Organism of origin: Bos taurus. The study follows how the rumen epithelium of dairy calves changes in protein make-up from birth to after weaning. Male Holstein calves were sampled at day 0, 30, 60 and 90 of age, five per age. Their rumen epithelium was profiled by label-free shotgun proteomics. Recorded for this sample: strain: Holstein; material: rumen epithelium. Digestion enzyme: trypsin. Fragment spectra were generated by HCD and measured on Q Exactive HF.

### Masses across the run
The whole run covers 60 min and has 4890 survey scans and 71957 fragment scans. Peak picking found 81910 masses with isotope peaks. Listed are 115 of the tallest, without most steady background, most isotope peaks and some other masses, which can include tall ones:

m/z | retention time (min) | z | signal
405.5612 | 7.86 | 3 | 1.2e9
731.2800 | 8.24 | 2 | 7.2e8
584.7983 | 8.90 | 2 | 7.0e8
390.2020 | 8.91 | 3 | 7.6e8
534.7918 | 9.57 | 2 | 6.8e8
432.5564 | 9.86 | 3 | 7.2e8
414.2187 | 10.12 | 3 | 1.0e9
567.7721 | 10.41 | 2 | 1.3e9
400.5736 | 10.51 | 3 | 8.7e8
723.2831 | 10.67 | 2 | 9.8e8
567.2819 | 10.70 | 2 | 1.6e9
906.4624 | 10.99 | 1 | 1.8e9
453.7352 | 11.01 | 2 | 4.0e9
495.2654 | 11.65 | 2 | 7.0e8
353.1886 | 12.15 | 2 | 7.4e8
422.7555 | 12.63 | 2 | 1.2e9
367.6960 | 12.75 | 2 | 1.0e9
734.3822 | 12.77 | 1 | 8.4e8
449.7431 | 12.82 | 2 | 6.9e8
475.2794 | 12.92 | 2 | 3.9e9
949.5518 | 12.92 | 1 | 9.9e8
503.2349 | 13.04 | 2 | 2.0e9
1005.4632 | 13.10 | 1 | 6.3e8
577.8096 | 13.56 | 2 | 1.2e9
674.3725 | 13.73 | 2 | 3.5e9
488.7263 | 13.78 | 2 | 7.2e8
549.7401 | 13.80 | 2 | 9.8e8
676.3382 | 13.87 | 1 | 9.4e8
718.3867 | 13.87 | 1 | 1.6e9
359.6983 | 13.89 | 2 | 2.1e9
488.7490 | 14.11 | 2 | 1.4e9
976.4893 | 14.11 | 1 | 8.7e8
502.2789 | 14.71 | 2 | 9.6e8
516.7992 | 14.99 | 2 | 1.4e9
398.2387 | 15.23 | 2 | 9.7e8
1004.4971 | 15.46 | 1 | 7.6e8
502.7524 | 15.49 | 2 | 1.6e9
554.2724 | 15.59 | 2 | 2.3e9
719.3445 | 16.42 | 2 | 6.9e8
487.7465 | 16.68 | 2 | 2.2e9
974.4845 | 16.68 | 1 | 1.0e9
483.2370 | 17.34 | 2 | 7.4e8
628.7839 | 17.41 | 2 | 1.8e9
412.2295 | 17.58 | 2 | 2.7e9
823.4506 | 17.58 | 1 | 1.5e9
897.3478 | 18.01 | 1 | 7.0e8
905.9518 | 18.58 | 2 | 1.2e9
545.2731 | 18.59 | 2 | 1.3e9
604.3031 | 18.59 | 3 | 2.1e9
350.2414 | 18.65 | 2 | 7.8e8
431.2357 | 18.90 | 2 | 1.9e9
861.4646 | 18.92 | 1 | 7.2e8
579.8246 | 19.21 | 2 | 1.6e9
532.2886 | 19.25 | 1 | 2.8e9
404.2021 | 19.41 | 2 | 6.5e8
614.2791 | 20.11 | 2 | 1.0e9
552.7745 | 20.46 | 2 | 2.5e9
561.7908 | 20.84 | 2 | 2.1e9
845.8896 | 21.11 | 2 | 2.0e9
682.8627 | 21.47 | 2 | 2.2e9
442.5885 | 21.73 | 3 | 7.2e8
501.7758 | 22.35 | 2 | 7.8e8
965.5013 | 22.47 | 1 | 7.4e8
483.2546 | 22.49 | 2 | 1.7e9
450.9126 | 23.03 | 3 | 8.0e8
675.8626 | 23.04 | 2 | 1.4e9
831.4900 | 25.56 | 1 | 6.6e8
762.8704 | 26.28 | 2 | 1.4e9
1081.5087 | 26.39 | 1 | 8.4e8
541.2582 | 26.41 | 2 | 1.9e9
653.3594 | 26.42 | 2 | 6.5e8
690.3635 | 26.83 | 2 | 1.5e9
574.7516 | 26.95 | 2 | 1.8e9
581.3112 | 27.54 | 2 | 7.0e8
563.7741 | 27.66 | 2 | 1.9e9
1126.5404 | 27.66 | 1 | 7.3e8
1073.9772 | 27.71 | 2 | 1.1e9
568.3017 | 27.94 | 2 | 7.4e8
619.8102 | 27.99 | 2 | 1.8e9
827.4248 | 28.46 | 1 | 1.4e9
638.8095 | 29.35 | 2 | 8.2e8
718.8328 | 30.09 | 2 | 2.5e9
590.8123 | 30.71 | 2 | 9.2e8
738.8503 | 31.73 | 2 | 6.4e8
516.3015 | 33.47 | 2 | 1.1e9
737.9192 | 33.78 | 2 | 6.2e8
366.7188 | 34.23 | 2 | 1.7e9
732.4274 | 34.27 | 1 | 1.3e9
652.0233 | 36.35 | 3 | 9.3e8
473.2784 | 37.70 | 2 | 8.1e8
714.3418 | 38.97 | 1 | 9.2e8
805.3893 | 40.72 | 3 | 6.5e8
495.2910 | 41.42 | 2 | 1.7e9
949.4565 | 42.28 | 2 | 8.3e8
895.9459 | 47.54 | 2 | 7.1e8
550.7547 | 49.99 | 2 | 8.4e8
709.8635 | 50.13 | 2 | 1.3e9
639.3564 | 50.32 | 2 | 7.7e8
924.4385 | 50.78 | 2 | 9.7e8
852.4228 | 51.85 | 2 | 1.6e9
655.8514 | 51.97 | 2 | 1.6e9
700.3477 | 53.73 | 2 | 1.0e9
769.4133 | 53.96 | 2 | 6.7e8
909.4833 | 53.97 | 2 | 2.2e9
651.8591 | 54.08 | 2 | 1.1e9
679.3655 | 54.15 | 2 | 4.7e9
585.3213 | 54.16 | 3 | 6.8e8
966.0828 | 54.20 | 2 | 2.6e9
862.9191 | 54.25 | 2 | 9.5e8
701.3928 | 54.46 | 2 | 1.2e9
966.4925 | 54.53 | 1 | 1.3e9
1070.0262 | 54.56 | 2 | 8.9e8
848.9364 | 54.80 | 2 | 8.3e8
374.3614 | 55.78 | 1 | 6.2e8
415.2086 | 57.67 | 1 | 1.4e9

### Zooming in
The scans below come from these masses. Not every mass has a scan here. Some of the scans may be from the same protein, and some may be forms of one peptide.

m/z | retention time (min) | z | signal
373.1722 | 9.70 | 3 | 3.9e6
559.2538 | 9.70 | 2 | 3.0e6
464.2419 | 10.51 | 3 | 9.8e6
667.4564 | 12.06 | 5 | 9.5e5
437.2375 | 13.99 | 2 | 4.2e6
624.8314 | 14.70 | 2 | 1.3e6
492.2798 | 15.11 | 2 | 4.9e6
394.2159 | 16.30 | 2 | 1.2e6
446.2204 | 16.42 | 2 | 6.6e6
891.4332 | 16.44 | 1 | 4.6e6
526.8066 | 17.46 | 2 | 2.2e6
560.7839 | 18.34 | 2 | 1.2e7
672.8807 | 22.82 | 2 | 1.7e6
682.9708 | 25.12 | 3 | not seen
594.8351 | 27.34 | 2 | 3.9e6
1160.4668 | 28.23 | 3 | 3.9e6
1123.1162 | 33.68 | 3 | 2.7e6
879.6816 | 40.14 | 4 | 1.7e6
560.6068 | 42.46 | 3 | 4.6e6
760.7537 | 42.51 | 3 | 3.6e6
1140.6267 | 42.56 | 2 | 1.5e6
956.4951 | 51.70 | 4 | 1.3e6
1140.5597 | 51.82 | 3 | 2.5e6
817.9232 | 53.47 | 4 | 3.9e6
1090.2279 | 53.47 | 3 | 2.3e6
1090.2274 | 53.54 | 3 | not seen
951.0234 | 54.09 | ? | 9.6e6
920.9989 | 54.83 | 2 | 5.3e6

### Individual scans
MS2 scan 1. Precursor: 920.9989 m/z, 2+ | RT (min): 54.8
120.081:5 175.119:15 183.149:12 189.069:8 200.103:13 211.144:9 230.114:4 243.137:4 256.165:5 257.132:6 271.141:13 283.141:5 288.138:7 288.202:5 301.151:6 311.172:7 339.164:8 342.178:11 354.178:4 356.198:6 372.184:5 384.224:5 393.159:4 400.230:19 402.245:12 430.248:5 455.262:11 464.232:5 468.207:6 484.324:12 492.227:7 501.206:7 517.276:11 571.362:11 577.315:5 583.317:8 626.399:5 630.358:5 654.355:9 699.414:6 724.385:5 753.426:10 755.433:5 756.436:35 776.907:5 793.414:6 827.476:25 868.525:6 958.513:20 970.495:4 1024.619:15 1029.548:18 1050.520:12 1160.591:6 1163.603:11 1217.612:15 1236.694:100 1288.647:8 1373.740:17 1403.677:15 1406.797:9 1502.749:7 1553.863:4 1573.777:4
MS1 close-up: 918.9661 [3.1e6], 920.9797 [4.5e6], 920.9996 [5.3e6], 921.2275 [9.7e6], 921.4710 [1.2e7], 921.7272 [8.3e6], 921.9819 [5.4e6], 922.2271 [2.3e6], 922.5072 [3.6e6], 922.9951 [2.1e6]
Proposed sequence: GMVFGIPDGVLELIPQR
Match confidence: secure
From: Basement membrane-specific heparan sulfate proteoglycan core protein (HSPG2, A0AAA9TDR0)
Ions assigned:
120.08 F immonium
175.12 y1
189.07 b2
288.14 b3
400.23 y3
464.23 a5
492.23 b5
626.40 y5
755.43 y6
868.53 y7
1024.62 y9
1236.69 y11
1406.80 y13
1553.86 y14

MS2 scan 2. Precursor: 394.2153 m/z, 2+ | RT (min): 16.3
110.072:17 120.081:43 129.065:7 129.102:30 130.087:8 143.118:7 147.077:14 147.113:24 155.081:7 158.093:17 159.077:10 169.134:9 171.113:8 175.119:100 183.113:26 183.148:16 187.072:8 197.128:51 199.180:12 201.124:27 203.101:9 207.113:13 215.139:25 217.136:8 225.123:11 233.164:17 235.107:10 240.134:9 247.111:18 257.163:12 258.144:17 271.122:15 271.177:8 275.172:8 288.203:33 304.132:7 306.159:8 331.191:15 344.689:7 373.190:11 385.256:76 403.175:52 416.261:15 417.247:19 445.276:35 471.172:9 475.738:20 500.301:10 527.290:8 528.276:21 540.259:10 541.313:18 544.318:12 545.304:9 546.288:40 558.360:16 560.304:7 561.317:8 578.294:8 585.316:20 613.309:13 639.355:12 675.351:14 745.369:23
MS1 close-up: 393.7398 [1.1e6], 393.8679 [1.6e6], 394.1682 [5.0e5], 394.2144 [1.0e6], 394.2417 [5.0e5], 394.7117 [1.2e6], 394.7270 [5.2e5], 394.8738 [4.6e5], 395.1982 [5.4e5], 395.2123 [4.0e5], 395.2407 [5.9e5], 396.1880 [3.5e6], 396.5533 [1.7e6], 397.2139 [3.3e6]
Proposed sequence: AGSHFLR
Match confidence: uncertain
Next best: DAIAEIR - outside chance
The fragments do not clearly separate these candidates.
Ions assigned, taking the likeliest candidate:
110.07 H immonium
120.08 F immonium
129.07 b2
158.09 y1-NH3
175.12 y1
271.18 y2-NH3
288.20 y2
585.32 a6
613.31 b6

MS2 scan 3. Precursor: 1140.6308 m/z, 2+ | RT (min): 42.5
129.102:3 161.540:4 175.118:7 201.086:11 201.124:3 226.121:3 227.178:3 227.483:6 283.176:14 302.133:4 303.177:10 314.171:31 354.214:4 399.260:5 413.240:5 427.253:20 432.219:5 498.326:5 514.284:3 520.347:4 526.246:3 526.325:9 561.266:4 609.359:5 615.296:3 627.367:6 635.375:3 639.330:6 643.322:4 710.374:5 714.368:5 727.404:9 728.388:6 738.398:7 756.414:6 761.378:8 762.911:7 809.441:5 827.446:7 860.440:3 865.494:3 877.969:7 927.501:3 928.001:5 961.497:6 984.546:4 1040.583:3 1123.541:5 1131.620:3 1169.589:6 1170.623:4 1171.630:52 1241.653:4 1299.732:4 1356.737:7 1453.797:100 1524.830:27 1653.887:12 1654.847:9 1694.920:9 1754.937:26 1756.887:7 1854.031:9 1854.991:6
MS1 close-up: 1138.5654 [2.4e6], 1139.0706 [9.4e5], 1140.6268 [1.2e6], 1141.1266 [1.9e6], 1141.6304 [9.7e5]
Proposed sequence: AELLVTEAPGKPITVTVEEQR
Match confidence: secure
From: Basement membrane-specific heparan sulfate proteoglycan core protein (HSPG2, A0AAA9TDR0)
Ions assigned:
175.12 y1
201.09 b2
201.12 internal VT
283.18 internal PGK
302.13 internal TEA
303.18 y2
314.17 b3
354.21 internal APGK
399.26 a4
427.25 b4
432.22 y3
498.33 a5
526.33 b5
561.27 y4
609.36 b6-H2O
627.37 b6
727.40 y13^2+
738.40 b7-H2O
756.41 b7
761.38 y6
762.91 y14^2+
809.44 b8-H2O
827.45 b8
860.44 y7
877.97 y16^2+
927.50 y17^2+
928.00 y17^2+ M+1
961.50 y8
1040.58 y19^2+
1131.62 parent-H2O^2+
1171.63 y10
1299.73 y11
1356.74 y12
1453.80 y13
1524.83 y14
1653.89 y15
1754.94 y16
1854.03 y17

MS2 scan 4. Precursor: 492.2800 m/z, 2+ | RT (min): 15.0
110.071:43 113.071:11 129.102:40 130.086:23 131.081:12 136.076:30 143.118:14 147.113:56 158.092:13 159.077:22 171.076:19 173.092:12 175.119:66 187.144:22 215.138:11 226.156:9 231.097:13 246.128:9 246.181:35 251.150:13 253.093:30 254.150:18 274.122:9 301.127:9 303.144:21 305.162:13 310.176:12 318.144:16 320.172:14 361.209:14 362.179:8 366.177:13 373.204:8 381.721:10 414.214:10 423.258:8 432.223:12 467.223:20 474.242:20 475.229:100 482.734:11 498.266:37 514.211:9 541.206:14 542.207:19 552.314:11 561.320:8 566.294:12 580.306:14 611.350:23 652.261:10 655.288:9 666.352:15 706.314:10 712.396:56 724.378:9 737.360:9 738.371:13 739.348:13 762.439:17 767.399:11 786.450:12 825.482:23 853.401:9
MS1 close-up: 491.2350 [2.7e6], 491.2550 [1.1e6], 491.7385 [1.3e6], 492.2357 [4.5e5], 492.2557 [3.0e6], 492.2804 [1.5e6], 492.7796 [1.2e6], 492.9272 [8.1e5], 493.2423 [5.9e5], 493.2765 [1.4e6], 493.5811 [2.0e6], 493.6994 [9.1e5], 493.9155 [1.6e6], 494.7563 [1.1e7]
Proposed sequence: GTLTIHDVK
Match confidence: secure
From: Basement membrane-specific heparan sulfate proteoglycan core protein (HSPG2, A0AAA9TDR0)
Ions assigned:
110.07 H immonium
129.10 y1-H2O
130.09 y1-NH3
131.08 a2
147.11 y1
159.08 b2
246.18 y2
254.15 b3-H2O
361.21 y3
366.18 internal IHD
373.20 b4
467.22 internal TIHD
498.27 y4
611.35 y5
712.40 y6
738.37 b7
825.48 y7

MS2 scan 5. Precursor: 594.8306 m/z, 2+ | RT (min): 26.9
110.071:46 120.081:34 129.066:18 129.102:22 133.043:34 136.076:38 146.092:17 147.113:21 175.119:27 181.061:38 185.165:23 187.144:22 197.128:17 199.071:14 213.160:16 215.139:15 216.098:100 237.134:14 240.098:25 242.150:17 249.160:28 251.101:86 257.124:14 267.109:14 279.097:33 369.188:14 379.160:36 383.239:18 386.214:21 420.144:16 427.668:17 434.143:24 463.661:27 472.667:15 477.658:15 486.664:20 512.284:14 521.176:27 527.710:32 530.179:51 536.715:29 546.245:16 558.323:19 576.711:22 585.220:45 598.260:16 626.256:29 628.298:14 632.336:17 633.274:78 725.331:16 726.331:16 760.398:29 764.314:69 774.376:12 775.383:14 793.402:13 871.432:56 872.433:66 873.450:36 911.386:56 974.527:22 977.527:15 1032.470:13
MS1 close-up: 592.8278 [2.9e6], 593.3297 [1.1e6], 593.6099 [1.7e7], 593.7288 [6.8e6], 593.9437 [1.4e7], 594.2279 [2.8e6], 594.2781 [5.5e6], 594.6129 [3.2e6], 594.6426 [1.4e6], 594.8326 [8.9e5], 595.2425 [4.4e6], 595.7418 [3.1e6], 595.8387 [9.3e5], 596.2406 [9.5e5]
Proposed sequence: LTTLQLDTQR
Match confidence: probable
From: Cell cycle and apoptosis regulator 2 (CCAR2, E1B9H3)
Ions assigned:
175.12 y1
187.14 a2
197.13 b2-H2O
215.14 b2
386.21 y3-H2O
632.34 y5
760.40 y6
974.53 y8
Likely interfering peptide: DYFMSC(cam)PNR/2 at m/z 595.24, with b2 279.10, y4 546.25, y5 633.27, y6 764.31, y7 911.39

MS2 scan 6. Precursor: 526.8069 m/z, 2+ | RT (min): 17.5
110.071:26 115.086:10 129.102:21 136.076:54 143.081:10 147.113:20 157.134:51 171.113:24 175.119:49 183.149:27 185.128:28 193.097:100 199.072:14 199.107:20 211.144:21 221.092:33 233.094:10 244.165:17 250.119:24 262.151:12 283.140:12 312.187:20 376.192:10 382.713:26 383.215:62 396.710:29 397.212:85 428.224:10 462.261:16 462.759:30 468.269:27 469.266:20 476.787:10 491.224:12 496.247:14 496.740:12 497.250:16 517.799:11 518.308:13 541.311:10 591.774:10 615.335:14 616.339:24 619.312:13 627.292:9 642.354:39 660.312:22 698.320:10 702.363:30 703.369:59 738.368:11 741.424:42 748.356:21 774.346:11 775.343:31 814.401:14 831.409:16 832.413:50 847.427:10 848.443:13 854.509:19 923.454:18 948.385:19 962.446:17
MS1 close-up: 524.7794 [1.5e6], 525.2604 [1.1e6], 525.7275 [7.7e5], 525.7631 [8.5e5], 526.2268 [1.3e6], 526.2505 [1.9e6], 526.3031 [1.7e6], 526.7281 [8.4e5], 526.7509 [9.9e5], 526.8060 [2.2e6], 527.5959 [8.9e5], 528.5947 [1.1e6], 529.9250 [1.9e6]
Proposed sequence: TPIVTLSGHK
Match confidence: secure
From: Ribosome biogenesis protein WDR12 (WDR12, Q0VC24)
Ions assigned:
110.07 H immonium
129.10 y1-H2O
147.11 y1
171.11 a2
199.11 b2
262.15 y5-H2O^2+
312.19 b3
428.22 y4
517.80 parent-H2O^2+
541.31 y5
642.35 y6
741.42 y7
854.51 y8
Likely interfering peptide: GYESFGVHR/2 at m/z 526.25, with y1 175.12, b2 221.09, y4 468.27, y5 615.34, y6 702.36, y7 831.41

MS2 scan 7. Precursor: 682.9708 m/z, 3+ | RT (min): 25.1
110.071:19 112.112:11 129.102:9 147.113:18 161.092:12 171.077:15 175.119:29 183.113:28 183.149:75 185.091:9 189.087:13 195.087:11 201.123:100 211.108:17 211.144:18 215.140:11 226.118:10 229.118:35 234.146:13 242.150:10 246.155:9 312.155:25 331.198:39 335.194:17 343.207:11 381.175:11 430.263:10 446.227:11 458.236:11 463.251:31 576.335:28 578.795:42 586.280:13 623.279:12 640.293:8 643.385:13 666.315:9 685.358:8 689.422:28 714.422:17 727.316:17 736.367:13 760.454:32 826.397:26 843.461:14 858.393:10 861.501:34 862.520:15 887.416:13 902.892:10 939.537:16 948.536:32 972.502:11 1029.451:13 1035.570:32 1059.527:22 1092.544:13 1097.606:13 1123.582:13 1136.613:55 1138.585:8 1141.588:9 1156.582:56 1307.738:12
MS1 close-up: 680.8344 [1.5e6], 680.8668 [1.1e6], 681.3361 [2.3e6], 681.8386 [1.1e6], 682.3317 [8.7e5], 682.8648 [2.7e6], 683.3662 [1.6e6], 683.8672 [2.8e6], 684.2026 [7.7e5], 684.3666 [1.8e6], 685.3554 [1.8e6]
Proposed sequence: LEDDDRDVAMSDVQDAPR
Match confidence: probable
From: Nuclear RNA export factor 1 (NXF1, Q1RMS5)
Ions assigned:
175.12 y1
215.14 a2
343.21 y3
458.24 y4
586.28 y11-NH3^2+
685.36 y6
887.42 y8
902.89 y16^2+
1029.45 b9
Likely interfering peptide: EVTSSTALIQTSK/2 at m/z 682.86, with y1 147.11, b2 229.12, y2 234.15, y3 335.19, y4 463.25, y5 576.34, y6 689.42, y7 760.45, y8 861.50, y9 948.54, y10 1035.57, y11 1136.61

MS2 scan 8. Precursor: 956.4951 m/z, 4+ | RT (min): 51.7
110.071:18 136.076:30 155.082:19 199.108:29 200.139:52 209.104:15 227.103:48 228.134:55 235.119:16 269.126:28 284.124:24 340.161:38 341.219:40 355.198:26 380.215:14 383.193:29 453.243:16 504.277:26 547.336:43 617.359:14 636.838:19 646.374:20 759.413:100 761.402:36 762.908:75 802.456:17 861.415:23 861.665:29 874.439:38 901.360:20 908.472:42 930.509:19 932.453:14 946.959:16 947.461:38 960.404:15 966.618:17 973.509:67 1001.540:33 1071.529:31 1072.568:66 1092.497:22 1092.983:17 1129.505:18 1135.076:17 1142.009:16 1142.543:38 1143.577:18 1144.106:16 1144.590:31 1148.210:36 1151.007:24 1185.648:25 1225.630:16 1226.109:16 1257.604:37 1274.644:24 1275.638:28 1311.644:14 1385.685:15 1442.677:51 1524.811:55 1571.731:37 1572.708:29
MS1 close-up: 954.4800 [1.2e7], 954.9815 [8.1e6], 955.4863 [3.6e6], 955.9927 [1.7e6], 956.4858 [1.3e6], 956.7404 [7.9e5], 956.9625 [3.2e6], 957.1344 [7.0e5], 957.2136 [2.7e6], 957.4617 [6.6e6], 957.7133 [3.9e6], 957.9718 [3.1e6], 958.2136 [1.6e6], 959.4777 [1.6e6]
Proposed sequence: AHGLLDSHTVLQISSAKPSDAGTYVC(cam)LAQNALGTAQK
Match confidence: probable
From: Basement membrane-specific heparan sulfate proteoglycan core protein (HSPG2, A0AAA9TDR0)
Ions assigned:
110.07 H immonium
136.08 Y immonium
209.10 b2
341.22 internal VLQ
504.28 y5
617.36 y6
636.84 b12^2+
802.46 y8
874.44 y17-H2O^2+
930.51 y9
932.45 b9
1001.54 y10
1135.08 b23-H2O^2+
1144.11 b23^2+
1144.59 b11
1225.63 b24^2+
1257.60 y12-NH3
1274.64 y12
1275.64 y12 M+1

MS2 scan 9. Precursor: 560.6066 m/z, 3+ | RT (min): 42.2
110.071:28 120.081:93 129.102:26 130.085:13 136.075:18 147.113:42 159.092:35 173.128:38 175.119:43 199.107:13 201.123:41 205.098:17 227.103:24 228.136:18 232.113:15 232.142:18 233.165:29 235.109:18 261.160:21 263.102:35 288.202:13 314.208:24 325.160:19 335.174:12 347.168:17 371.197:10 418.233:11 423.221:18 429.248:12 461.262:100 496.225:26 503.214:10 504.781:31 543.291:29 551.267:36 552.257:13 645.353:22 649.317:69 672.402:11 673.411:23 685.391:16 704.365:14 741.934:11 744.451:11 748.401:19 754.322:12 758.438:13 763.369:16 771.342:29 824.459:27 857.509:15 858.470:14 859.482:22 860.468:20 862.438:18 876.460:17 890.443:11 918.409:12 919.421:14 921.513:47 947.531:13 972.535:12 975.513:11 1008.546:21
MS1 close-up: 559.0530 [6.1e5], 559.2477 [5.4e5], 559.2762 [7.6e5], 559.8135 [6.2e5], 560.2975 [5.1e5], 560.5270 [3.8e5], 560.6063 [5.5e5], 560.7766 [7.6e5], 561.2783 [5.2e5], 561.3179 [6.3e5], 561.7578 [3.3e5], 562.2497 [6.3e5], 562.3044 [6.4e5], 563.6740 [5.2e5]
Proposed sequence: QVHYNEFIPEFEK
Match confidence: secure
From: Tubulin tyrosine ligase like 12 (TTLL12, Q08E58)
Ions assigned:
110.07 H immonium
120.08 F immonium
129.10 y1-H2O
130.09 y1-NH3
136.08 Y immonium
147.11 y1
228.14 b2
325.16 y5^2+
423.22 y3
503.21 internal PEFE
552.26 y4
649.32 y5
754.32 b6-NH3
771.34 b6
918.41 b7
Likely interfering peptide: FDVINLAAEK/2 at m/z 560.30, with b2 263.10, y6 645.35, y7 758.44, y8 857.51, y9 972.54

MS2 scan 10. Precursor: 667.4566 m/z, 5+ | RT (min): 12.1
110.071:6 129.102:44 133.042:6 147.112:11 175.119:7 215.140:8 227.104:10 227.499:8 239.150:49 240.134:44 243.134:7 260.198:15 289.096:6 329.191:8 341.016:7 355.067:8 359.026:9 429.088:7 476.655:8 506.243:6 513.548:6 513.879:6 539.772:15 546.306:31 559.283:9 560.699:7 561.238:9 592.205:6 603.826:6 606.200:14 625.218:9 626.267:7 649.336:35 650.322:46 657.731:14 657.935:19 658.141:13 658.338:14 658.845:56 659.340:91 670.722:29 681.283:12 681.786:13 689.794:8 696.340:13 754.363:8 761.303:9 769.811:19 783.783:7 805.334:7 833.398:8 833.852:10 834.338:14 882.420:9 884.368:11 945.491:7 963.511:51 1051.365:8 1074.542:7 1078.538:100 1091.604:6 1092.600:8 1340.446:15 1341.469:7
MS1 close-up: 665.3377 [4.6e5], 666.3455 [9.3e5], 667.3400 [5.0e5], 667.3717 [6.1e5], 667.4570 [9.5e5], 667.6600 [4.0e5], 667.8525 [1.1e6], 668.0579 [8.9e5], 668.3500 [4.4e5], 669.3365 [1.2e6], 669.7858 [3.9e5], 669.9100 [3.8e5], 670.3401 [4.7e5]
Proposed sequence: C(pyrocam)SC(cam)HGHTEVC(cam)EPETGAC(cam)QEC(cam)QHHTEGPR
Match confidence: favoured
From: Basement membrane-specific heparan sulfate proteoglycan core protein (HSPG2, A0AAA9TDR0), if the peptide is right
Ions assigned:
110.07 H immonium
133.04 C(cam) immonium
175.12 y1
289.10 internal GAC(cam)
329.19 y3
476.66 b8^2+
513.55 y12^3+
513.88 y12^3+ M+1
559.28 y5
561.24 y9^2+
606.20 b10^2+
670.72 b11^2+
681.28 y11-NH3^2+
681.79 y11-NH3^2+ M+1
689.79 y11^2+
696.34 y6
761.30 y12-NH3^2+
769.81 y12^2+
783.78 b13^2+
805.33 y13^2+
833.40 y7
833.85 y14^2+
884.37 y15^2+
1051.37 b9
1340.45 b11

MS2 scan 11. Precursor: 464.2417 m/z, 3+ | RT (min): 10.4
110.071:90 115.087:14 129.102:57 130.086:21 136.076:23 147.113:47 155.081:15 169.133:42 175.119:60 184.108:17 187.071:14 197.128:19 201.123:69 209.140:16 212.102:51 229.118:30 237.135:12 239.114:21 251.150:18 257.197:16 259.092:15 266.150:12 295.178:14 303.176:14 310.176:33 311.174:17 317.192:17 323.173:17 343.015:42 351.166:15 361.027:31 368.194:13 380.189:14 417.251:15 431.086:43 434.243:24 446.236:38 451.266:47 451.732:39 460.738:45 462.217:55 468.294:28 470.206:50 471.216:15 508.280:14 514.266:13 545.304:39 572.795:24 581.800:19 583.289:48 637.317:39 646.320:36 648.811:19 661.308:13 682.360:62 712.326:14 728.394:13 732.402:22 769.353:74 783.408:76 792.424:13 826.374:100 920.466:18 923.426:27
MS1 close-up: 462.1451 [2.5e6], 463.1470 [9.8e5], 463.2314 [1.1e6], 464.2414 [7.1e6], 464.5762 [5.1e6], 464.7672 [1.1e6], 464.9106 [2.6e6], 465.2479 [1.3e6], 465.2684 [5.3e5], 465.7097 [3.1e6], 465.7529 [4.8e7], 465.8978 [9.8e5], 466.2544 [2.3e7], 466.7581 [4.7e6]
Proposed sequence: KKPNPGGELC(cam)YK
Match confidence: secure
From: Tubulin tyrosine ligase like 12 (TTLL12, Q08E58)
Ions assigned:
129.10 b2^2+
130.09 y1-NH3
136.08 Y immonium
147.11 y1
212.10 internal PGG
257.20 b2
303.18 b6-NH3^2+
310.18 y2
451.27 b4-NH3
462.22 y8^2+
468.29 b4
470.21 y3
583.29 y4
712.33 y5
769.35 y6
826.37 y7
923.43 y8

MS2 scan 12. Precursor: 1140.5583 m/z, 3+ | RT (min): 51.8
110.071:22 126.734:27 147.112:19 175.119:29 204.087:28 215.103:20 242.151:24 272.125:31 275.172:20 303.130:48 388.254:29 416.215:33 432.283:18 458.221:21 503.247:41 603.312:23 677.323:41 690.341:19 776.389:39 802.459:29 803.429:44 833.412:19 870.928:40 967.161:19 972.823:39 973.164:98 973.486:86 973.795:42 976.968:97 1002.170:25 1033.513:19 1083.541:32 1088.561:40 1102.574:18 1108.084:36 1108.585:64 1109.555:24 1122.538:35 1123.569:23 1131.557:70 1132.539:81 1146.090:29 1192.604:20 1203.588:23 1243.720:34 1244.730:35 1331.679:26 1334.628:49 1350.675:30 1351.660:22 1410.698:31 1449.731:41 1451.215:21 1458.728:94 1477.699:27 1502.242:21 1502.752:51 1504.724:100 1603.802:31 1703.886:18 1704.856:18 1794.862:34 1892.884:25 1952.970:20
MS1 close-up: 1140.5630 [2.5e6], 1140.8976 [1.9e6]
Proposed sequence: SSQLSPGTNEQSSATAGDSEQ(deam)IAELKQELATLK
Match confidence: favoured
From: General vesicular transport factor p115 (USO1, P41541), if the peptide is right
Ions assigned:
147.11 y1
303.13 b3
416.22 b4
432.28 y4
503.25 b5
802.46 y7
1102.57 y21^2+
1146.09 y22^2+
1243.72 y11
1244.73 y11 M+1
1331.68 y25^2+
1410.70 y27^2+
1502.75 y29^2+

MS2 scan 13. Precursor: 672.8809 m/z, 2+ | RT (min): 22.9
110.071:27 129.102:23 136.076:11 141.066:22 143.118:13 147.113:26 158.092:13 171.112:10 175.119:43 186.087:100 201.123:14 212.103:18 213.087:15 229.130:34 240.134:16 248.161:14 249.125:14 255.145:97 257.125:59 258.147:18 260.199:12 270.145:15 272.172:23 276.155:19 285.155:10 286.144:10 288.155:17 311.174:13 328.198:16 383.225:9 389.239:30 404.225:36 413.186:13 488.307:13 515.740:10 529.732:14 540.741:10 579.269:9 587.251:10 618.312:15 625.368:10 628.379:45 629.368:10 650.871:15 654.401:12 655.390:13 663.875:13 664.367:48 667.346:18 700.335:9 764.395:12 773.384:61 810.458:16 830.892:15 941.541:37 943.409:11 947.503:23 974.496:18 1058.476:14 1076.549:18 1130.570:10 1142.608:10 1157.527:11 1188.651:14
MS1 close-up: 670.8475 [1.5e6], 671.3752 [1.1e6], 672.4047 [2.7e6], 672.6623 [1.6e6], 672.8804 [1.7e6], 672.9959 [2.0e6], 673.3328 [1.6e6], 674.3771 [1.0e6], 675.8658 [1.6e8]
Proposed sequence: RLTTLQLDTQR
Match confidence: probable
From: Cell cycle and apoptosis regulator 2 (CCAR2, E1B9H3)
Ions assigned:
158.09 y1-NH3
175.12 y1
404.23 y3
663.88 parent-H2O^2+
664.37 parent-NH3^2+
941.54 b8
1188.65 y10
Likely interfering peptide: GGAAVDPDSGLEHNAHVLEK/3 at m/z 672.66, with y1 147.11, b3 186.09, b4 257.13, y2 276.16, y3 389.24, y4 488.31, y5 625.37, y8 947.50, y9 1076.55

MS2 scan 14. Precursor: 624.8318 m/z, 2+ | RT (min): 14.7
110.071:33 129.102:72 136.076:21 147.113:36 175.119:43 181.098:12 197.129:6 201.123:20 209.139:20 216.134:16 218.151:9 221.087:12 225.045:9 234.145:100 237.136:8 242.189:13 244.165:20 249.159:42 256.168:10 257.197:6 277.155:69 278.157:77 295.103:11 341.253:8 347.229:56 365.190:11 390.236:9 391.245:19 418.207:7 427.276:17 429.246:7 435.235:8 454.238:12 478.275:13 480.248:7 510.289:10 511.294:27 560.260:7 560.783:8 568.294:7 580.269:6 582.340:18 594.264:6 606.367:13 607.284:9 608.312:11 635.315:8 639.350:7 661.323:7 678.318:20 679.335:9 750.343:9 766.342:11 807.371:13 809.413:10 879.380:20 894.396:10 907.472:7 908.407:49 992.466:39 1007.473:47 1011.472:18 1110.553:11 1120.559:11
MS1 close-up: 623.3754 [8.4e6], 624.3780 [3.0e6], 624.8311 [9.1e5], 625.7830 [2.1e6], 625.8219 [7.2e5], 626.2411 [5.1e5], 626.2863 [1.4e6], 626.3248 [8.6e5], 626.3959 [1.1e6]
Proposed sequence: KKLEDEFPSR
Match confidence: probable
From: Selenoprotein W (SELENOW, A0AAA9SQR2)
Ions assigned:
175.12 y1
257.20 b2
560.78 y9^2+
635.32 y5
750.34 y6
879.38 y7
992.47 y8
1120.56 y9
Likely interfering peptide: LKVTEGGEPYR/2 at m/z 624.83, with b3 341.25, y3 435.24, y6 678.32, y8 908.41, y9 1007.47

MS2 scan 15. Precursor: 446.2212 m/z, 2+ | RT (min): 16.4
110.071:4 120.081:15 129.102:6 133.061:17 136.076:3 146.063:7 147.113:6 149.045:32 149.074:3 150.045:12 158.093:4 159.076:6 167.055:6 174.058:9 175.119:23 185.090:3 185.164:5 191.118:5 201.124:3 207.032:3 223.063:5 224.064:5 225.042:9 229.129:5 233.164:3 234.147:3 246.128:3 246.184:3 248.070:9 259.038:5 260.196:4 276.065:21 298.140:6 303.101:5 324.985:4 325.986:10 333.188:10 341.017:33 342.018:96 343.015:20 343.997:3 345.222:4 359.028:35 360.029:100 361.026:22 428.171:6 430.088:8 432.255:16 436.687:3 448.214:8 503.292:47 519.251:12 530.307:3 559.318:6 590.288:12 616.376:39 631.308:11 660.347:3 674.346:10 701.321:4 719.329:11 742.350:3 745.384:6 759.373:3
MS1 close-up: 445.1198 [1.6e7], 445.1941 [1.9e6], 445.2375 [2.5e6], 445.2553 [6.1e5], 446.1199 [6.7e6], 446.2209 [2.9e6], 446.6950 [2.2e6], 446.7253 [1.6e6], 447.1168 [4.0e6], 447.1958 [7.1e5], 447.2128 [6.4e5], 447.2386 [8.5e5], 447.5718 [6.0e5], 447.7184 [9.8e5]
Proposed sequence: DC(cam)LASVAR
Match confidence: secure
From: Tubulin tyrosine ligase like 12 (TTLL12, Q08E58)
Ions assigned:
158.09 y1-NH3
175.12 y1
229.13 y2-NH3
248.07 a2
276.07 b2
345.22 y3
432.26 y4
503.29 y5
616.38 y6
759.37 y7-NH3

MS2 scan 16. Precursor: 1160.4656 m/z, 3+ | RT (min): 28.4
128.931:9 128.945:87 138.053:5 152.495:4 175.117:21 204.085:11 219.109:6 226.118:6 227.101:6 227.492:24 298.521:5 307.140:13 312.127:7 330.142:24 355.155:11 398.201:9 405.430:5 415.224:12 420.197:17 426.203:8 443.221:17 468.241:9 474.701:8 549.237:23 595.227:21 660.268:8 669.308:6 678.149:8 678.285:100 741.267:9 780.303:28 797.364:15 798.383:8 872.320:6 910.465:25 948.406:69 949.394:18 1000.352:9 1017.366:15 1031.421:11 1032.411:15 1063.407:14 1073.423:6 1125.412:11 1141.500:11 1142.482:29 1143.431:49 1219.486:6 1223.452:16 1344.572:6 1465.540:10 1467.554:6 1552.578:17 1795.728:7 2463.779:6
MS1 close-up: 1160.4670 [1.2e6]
Proposed sequence: SGGQLPEQIGC(cam)GC(cam)DPQGSVSNQC(cam)DPAGQC(cam)QC(cam)K
Match confidence: probable
From: Basement membrane-specific heparan sulfate proteoglycan core protein (HSPG2, A0AAA9TDR0)
Ions assigned:
226.12 internal PAG
307.14 y2
312.13 b4-H2O
330.14 b4
415.22 a5
426.20 b5-NH3
443.22 b5
468.24 internal QLPE
474.70 y8^2+
595.23 y4
669.31 b7
780.30 y6
797.36 b8
910.47 b9
948.41 y8
1063.41 y9
1223.45 y10
1344.57 b13
1465.54 y12
1552.58 y13
1795.73 y16

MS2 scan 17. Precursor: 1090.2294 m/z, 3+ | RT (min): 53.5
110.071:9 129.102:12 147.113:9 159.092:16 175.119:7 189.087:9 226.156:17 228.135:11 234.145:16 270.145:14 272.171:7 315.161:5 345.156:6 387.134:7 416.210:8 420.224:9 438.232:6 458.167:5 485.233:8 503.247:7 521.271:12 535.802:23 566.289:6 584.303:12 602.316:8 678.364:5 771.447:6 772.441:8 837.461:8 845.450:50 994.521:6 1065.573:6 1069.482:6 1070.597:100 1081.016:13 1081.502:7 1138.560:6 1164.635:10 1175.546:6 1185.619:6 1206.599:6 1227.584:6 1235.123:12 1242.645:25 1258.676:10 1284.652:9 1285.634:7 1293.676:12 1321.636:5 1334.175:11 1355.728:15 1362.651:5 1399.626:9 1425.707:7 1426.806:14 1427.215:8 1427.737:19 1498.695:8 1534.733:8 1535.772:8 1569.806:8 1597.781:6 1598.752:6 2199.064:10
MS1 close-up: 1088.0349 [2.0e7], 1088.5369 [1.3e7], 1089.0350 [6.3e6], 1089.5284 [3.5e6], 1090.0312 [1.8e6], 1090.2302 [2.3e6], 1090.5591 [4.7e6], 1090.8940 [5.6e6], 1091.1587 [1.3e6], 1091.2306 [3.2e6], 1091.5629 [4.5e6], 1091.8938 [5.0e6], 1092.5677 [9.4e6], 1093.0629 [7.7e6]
Proposed sequence: TSVQSVVVGHAVEFEC(cam)LALGDPKPQVTWSK
Match confidence: secure
From: Basement membrane-specific heparan sulfate proteoglycan core protein (HSPG2, A0AAA9TDR0)
Ions assigned:
110.07 H immonium
129.10 y1-H2O
147.11 y1
159.09 W immonium
189.09 b2
226.16 internal PK
228.14 internal VQ
234.15 y2
270.15 b3-H2O
345.16 internal C(cam)LA
416.21 b4
420.22 y3
438.23 internal DPKP
485.23 b5-H2O
503.25 b5
521.27 y4
535.80 y9^2+
584.30 b6-H2O
602.32 b6
678.36 y12^2+
845.45 y7
994.52 b10
1065.57 b11
1070.60 y9
1164.64 b12
1185.62 y10
1206.60 y21^2+
1235.12 y22^2+
1242.65 y11
1284.65 y23^2+
1293.68 b13
1334.18 y24^2+
1355.73 y12
1427.22 y26^2+
1569.81 b15
2199.06 b21

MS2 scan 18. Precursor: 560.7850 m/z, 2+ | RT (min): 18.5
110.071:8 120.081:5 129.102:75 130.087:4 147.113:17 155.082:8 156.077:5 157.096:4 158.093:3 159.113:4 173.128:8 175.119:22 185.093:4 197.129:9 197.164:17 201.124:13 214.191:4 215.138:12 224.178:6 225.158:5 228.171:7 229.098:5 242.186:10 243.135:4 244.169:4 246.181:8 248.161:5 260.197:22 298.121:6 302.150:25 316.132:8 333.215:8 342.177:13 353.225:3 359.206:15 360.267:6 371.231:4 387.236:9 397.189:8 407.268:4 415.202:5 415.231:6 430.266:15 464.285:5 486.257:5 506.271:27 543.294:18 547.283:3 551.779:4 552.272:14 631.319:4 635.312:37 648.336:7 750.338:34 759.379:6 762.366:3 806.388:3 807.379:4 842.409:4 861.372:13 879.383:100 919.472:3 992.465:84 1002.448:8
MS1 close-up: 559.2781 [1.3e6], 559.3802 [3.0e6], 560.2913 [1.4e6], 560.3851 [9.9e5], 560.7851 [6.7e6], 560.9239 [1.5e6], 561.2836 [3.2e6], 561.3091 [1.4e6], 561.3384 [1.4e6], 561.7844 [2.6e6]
Against scan 14, this peptide measures about 128.09 Da lighter. The peaks in common include scan 14's y1, y5, y6, y7 and y8.
Proposed sequence: KLEDEFPSR
Match confidence: secure
From: Selenoprotein W (SELENOW, A0AAA9SQR2)
Ions assigned:
120.08 F immonium
157.10 internal PS-CO
158.09 y1-NH3
175.12 y1
185.09 internal PS
214.19 a2
215.14 internal LE-CO
224.18 b2-H2O
225.16 b2-NH3
242.19 b2
243.14 internal LE
342.18 y3-NH3
359.21 y3
371.23 b3
486.26 b4
506.27 y4
551.78 parent-H2O^2+
552.27 parent-NH3^2+
635.31 y5
750.34 y6
762.37 b6
861.37 y7-H2O
879.38 y7
992.47 y8

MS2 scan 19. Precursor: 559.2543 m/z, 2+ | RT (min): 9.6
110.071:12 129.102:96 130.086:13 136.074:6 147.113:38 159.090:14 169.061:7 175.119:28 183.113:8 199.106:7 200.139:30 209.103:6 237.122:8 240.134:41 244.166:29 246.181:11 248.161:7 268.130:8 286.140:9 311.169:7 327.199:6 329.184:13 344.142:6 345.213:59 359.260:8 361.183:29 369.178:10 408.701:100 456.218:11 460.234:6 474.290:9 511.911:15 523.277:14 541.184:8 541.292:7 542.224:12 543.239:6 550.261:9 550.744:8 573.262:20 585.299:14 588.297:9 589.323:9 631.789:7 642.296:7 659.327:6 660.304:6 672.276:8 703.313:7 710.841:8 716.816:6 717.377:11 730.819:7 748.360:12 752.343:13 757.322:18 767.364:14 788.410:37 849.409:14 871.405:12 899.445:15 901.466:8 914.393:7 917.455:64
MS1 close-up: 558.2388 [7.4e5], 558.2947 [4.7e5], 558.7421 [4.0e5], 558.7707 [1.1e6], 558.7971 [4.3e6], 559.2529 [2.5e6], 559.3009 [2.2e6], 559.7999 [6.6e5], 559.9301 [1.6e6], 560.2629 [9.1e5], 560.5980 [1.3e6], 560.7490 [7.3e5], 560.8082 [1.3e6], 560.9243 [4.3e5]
Proposed sequence: WDSRPDGER
Match confidence: probable
From: Tubulin tyrosine ligase like 12 (TTLL12, Q08E58)
Ions assigned:
159.09 W immonium
175.12 y1
361.18 y3
408.70 y7^2+
456.22 internal DSRP
550.74 parent-NH3^2+
573.26 y5
642.30 b5
757.32 b6
914.39 y8-NH3

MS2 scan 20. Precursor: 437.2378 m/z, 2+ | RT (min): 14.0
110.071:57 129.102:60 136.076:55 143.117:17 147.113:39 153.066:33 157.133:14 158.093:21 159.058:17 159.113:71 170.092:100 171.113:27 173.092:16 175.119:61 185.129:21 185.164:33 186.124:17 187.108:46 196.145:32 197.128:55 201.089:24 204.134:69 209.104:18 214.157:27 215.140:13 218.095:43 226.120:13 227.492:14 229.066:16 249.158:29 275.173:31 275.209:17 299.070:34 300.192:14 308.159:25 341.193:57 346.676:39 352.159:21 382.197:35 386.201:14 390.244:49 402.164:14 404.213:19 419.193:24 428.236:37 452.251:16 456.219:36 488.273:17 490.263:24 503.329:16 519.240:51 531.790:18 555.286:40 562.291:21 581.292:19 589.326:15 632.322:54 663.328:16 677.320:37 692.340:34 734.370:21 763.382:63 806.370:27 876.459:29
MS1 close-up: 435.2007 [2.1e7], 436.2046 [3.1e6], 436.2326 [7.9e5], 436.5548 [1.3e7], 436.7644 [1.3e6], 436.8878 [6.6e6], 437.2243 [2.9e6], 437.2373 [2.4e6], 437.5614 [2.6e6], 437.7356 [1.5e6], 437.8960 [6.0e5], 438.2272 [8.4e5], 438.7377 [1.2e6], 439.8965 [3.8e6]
Proposed sequence: QILDEAGK
Match confidence: probable
Ions assigned:
129.10 y1-H2O
147.11 y1
186.12 y2-H2O
187.11 y2-NH3
204.13 y2
214.16 a2
275.17 y3
386.20 y4-H2O
404.21 y4
428.24 parent-H2O^2+
452.25 b4-H2O
519.24 y5
581.29 b5-H2O
632.32 y6

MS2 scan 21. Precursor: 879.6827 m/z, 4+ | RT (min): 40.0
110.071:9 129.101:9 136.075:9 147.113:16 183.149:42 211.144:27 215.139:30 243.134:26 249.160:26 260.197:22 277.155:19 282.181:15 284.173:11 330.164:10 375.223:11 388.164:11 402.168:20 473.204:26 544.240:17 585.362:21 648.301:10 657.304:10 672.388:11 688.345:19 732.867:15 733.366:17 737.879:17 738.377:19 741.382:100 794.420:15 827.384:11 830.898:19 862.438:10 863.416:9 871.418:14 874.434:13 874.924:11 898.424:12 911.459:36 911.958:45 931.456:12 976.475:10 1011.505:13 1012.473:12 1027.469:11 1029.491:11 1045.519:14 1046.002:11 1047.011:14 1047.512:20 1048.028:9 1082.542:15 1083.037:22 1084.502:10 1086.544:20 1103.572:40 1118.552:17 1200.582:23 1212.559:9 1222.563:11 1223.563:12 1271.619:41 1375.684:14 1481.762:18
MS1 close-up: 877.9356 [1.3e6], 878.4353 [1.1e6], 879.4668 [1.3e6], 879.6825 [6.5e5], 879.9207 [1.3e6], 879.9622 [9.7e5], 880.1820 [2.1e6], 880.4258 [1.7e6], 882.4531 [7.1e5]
Proposed sequence: IESSSSHVAEGQTLDLNC(cam)LVSGQPHAQVTWHK
Match confidence: secure
From: Basement membrane-specific heparan sulfate proteoglycan core protein (HSPG2, A0AAA9TDR0)
Ions assigned:
110.07 H immonium
129.10 y1-H2O
147.11 y1
215.14 a2
243.13 b2
284.17 y2
330.16 b3
388.16 internal LNC(cam)
648.30 b13-H2O^2+
657.30 b13^2+
688.35 y12^2+
737.88 y13^2+
738.38 y13^2+ M+1
794.42 y14^2+
827.38 b8
874.43 y15^2+
898.42 b9
931.46 y16^2+
1012.47 b19-H2O^2+
1027.47 b10
1045.52 y18^2+
1084.50 b11
1086.54 y9-NH3
1103.57 y9
1212.56 b12
1271.62 y11-NH3
1375.68 y12

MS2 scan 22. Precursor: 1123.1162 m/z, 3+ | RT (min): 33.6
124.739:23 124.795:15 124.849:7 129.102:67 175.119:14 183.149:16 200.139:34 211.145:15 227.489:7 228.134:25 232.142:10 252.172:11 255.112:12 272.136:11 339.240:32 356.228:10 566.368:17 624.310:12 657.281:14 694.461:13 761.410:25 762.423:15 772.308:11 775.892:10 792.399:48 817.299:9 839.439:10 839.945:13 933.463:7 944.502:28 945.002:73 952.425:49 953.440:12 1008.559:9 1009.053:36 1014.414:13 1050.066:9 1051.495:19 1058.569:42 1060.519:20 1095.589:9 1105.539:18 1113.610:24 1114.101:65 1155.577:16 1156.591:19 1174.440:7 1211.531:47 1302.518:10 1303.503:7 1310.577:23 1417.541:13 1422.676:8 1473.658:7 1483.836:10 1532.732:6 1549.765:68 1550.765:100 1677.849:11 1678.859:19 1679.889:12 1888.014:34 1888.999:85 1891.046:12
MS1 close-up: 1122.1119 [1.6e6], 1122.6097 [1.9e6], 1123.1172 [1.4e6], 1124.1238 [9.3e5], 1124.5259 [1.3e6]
Proposed sequence: DRPC(cam)QN(deam)GGQC(cam)QDSESSSYVC(cam)VC(cam)PAGFTGSR
Match confidence: secure
From: Basement membrane-specific heparan sulfate proteoglycan core protein (HSPG2, A0AAA9TDR0)
Ions assigned:
175.12 y1
255.11 b2-NH3
272.14 b2
624.31 y6
657.28 b5
772.31 b6
792.40 y8
817.30 b14^2+
952.43 y9
1014.41 b9
1051.50 y10
1174.44 b10
1211.53 y11
1302.52 b11
1310.58 y12
1417.54 b12
1473.66 y13

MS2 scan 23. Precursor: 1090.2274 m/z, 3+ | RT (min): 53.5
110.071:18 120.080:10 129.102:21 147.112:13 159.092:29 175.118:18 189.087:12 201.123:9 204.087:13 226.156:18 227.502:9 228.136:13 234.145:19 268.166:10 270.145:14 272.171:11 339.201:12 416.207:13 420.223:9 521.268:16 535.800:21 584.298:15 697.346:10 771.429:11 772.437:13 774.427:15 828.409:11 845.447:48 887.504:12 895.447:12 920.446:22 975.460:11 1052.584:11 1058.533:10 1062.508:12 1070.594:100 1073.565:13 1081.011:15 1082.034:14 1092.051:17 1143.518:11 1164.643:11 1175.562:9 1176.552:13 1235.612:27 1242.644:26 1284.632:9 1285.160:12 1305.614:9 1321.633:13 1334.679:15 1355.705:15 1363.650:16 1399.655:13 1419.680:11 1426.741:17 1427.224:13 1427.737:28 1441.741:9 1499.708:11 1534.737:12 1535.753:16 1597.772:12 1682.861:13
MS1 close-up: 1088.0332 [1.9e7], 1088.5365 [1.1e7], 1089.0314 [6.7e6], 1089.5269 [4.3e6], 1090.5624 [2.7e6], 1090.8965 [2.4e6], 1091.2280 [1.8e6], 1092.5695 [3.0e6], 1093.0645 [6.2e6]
The same precursor as scan 17 and at about the same time. The peaks in common include scan 17's y4, y7, y9, y9^2+, y11, y12, y23^2+ and y26^2+.
Proposed sequence: TSVQSVVVGHAVEFEC(cam)LALGDPKPQVTWSK
Match confidence: probable
From: Basement membrane-specific heparan sulfate proteoglycan core protein (HSPG2, A0AAA9TDR0)
Ions assigned:
110.07 H immonium
120.08 F immonium
129.10 y1-H2O
147.11 y1
159.09 W immonium
189.09 b2
201.12 internal VT
226.16 internal PK
234.15 y2
270.15 b3-H2O
416.21 b4
420.22 y3
521.27 y4
535.80 y9^2+
584.30 b6-H2O
828.41 y7-NH3
845.45 y7
1052.58 y9-H2O
1070.59 y9
1164.64 b12
1242.64 y11
1284.63 y23^2+
1355.71 y12
1426.74 y13
1427.22 y26^2+
1427.74 y26^2+ M+1
1682.86 y15-NH3

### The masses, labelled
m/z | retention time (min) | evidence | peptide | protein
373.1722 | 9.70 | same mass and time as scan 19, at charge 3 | WDSRPDGER | TTLL12
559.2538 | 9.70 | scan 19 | WDSRPDGER | TTLL12
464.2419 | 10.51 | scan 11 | KKPNPGGELC(cam)YK | TTLL12
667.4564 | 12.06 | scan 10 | C(pyrocam)SC(cam)HGHTEVC(cam)EPETGAC(cam)QEC(cam)QHHTEGPR (uncertain) | HSPG2, if the peptide is right
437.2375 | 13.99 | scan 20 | QILDEAGK | -
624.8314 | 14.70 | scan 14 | KKLEDEFPSR | SELENOW
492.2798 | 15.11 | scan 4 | GTLTIHDVK | HSPG2
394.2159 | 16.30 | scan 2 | AGSHFLR (only a guess) | -
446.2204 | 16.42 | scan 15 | DC(cam)LASVAR | TTLL12
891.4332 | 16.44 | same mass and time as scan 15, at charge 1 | DC(cam)LASVAR | TTLL12
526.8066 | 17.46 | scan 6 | TPIVTLSGHK | WDR12
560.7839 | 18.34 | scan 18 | KLEDEFPSR | SELENOW
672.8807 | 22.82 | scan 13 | RLTTLQLDTQR | CCAR2
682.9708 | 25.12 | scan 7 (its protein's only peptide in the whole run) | LEDDDRDVAMSDVQDAPR | NXF1 (rests on one peptide)
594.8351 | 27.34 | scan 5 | LTTLQLDTQR | CCAR2
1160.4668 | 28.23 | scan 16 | SGGQLPEQIGC(cam)GC(cam)DPQGSVSNQC(cam)DPAGQC(cam)QC(cam)K | HSPG2
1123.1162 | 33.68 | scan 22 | DRPC(cam)QN(deam)GGQC(cam)QDSESSSYVC(cam)VC(cam)PAGFTGSR | HSPG2
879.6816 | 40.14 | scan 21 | IESSSSHVAEGQTLDLNC(cam)LVSGQPHAQVTWHK | HSPG2
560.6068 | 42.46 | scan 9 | QVHYNEFIPEFEK | TTLL12
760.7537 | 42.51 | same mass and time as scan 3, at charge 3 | AELLVTEAPGKPITVTVEEQR | HSPG2
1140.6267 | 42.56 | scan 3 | AELLVTEAPGKPITVTVEEQR | HSPG2
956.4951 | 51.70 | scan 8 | AHGLLDSHTVLQISSAKPSDAGTYVC(cam)LAQNALGTAQK | HSPG2
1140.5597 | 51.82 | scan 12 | SSQLSPGTNEQSSATAGDSEQ(deam)IAELKQELATLK (uncertain) | USO1, if the peptide is right
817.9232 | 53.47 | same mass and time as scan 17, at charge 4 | TSVQSVVVGHAVEFEC(cam)LALGDPKPQVTWSK | HSPG2
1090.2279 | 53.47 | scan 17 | TSVQSVVVGHAVEFEC(cam)LALGDPKPQVTWSK | HSPG2
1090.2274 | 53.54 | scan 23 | TSVQSVVVGHAVEFEC(cam)LALGDPKPQVTWSK | HSPG2
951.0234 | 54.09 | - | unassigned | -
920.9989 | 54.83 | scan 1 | GMVFGIPDGVLELIPQR | HSPG2

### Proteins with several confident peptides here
- Scans 1, 3, 4, 8, 16, 17, 21, 22 and 23: 8 peptides of Basement membrane-specific heparan sulfate proteoglycan core protein (HSPG2, A0AAA9TDR0). These scans cover residues 463-471, 487-503, 1267-1298, 1761-1781, 2452-2483, 3170-3206, 3505-3534 and 3860-3889 of its 4401 residues. Scan 10 may belong here too.
- Scans 5 and 13: 2 peptides of Cell cycle and apoptosis regulator 2 (CCAR2, E1B9H3). These scans cover residues 888-898 of its 916 residues.
- Scans 9, 11, 15 and 19: 4 peptides of Tubulin tyrosine ligase like 12 (TTLL12, Q08E58). These scans cover residues 100-111, 380-387, 536-548 and 600-608 of its 655 residues.
- Scans 14 and 18: 2 peptides of Selenoprotein W (SELENOW, A0AAA9SQR2). These scans cover residues 23-32 of its 86 residues.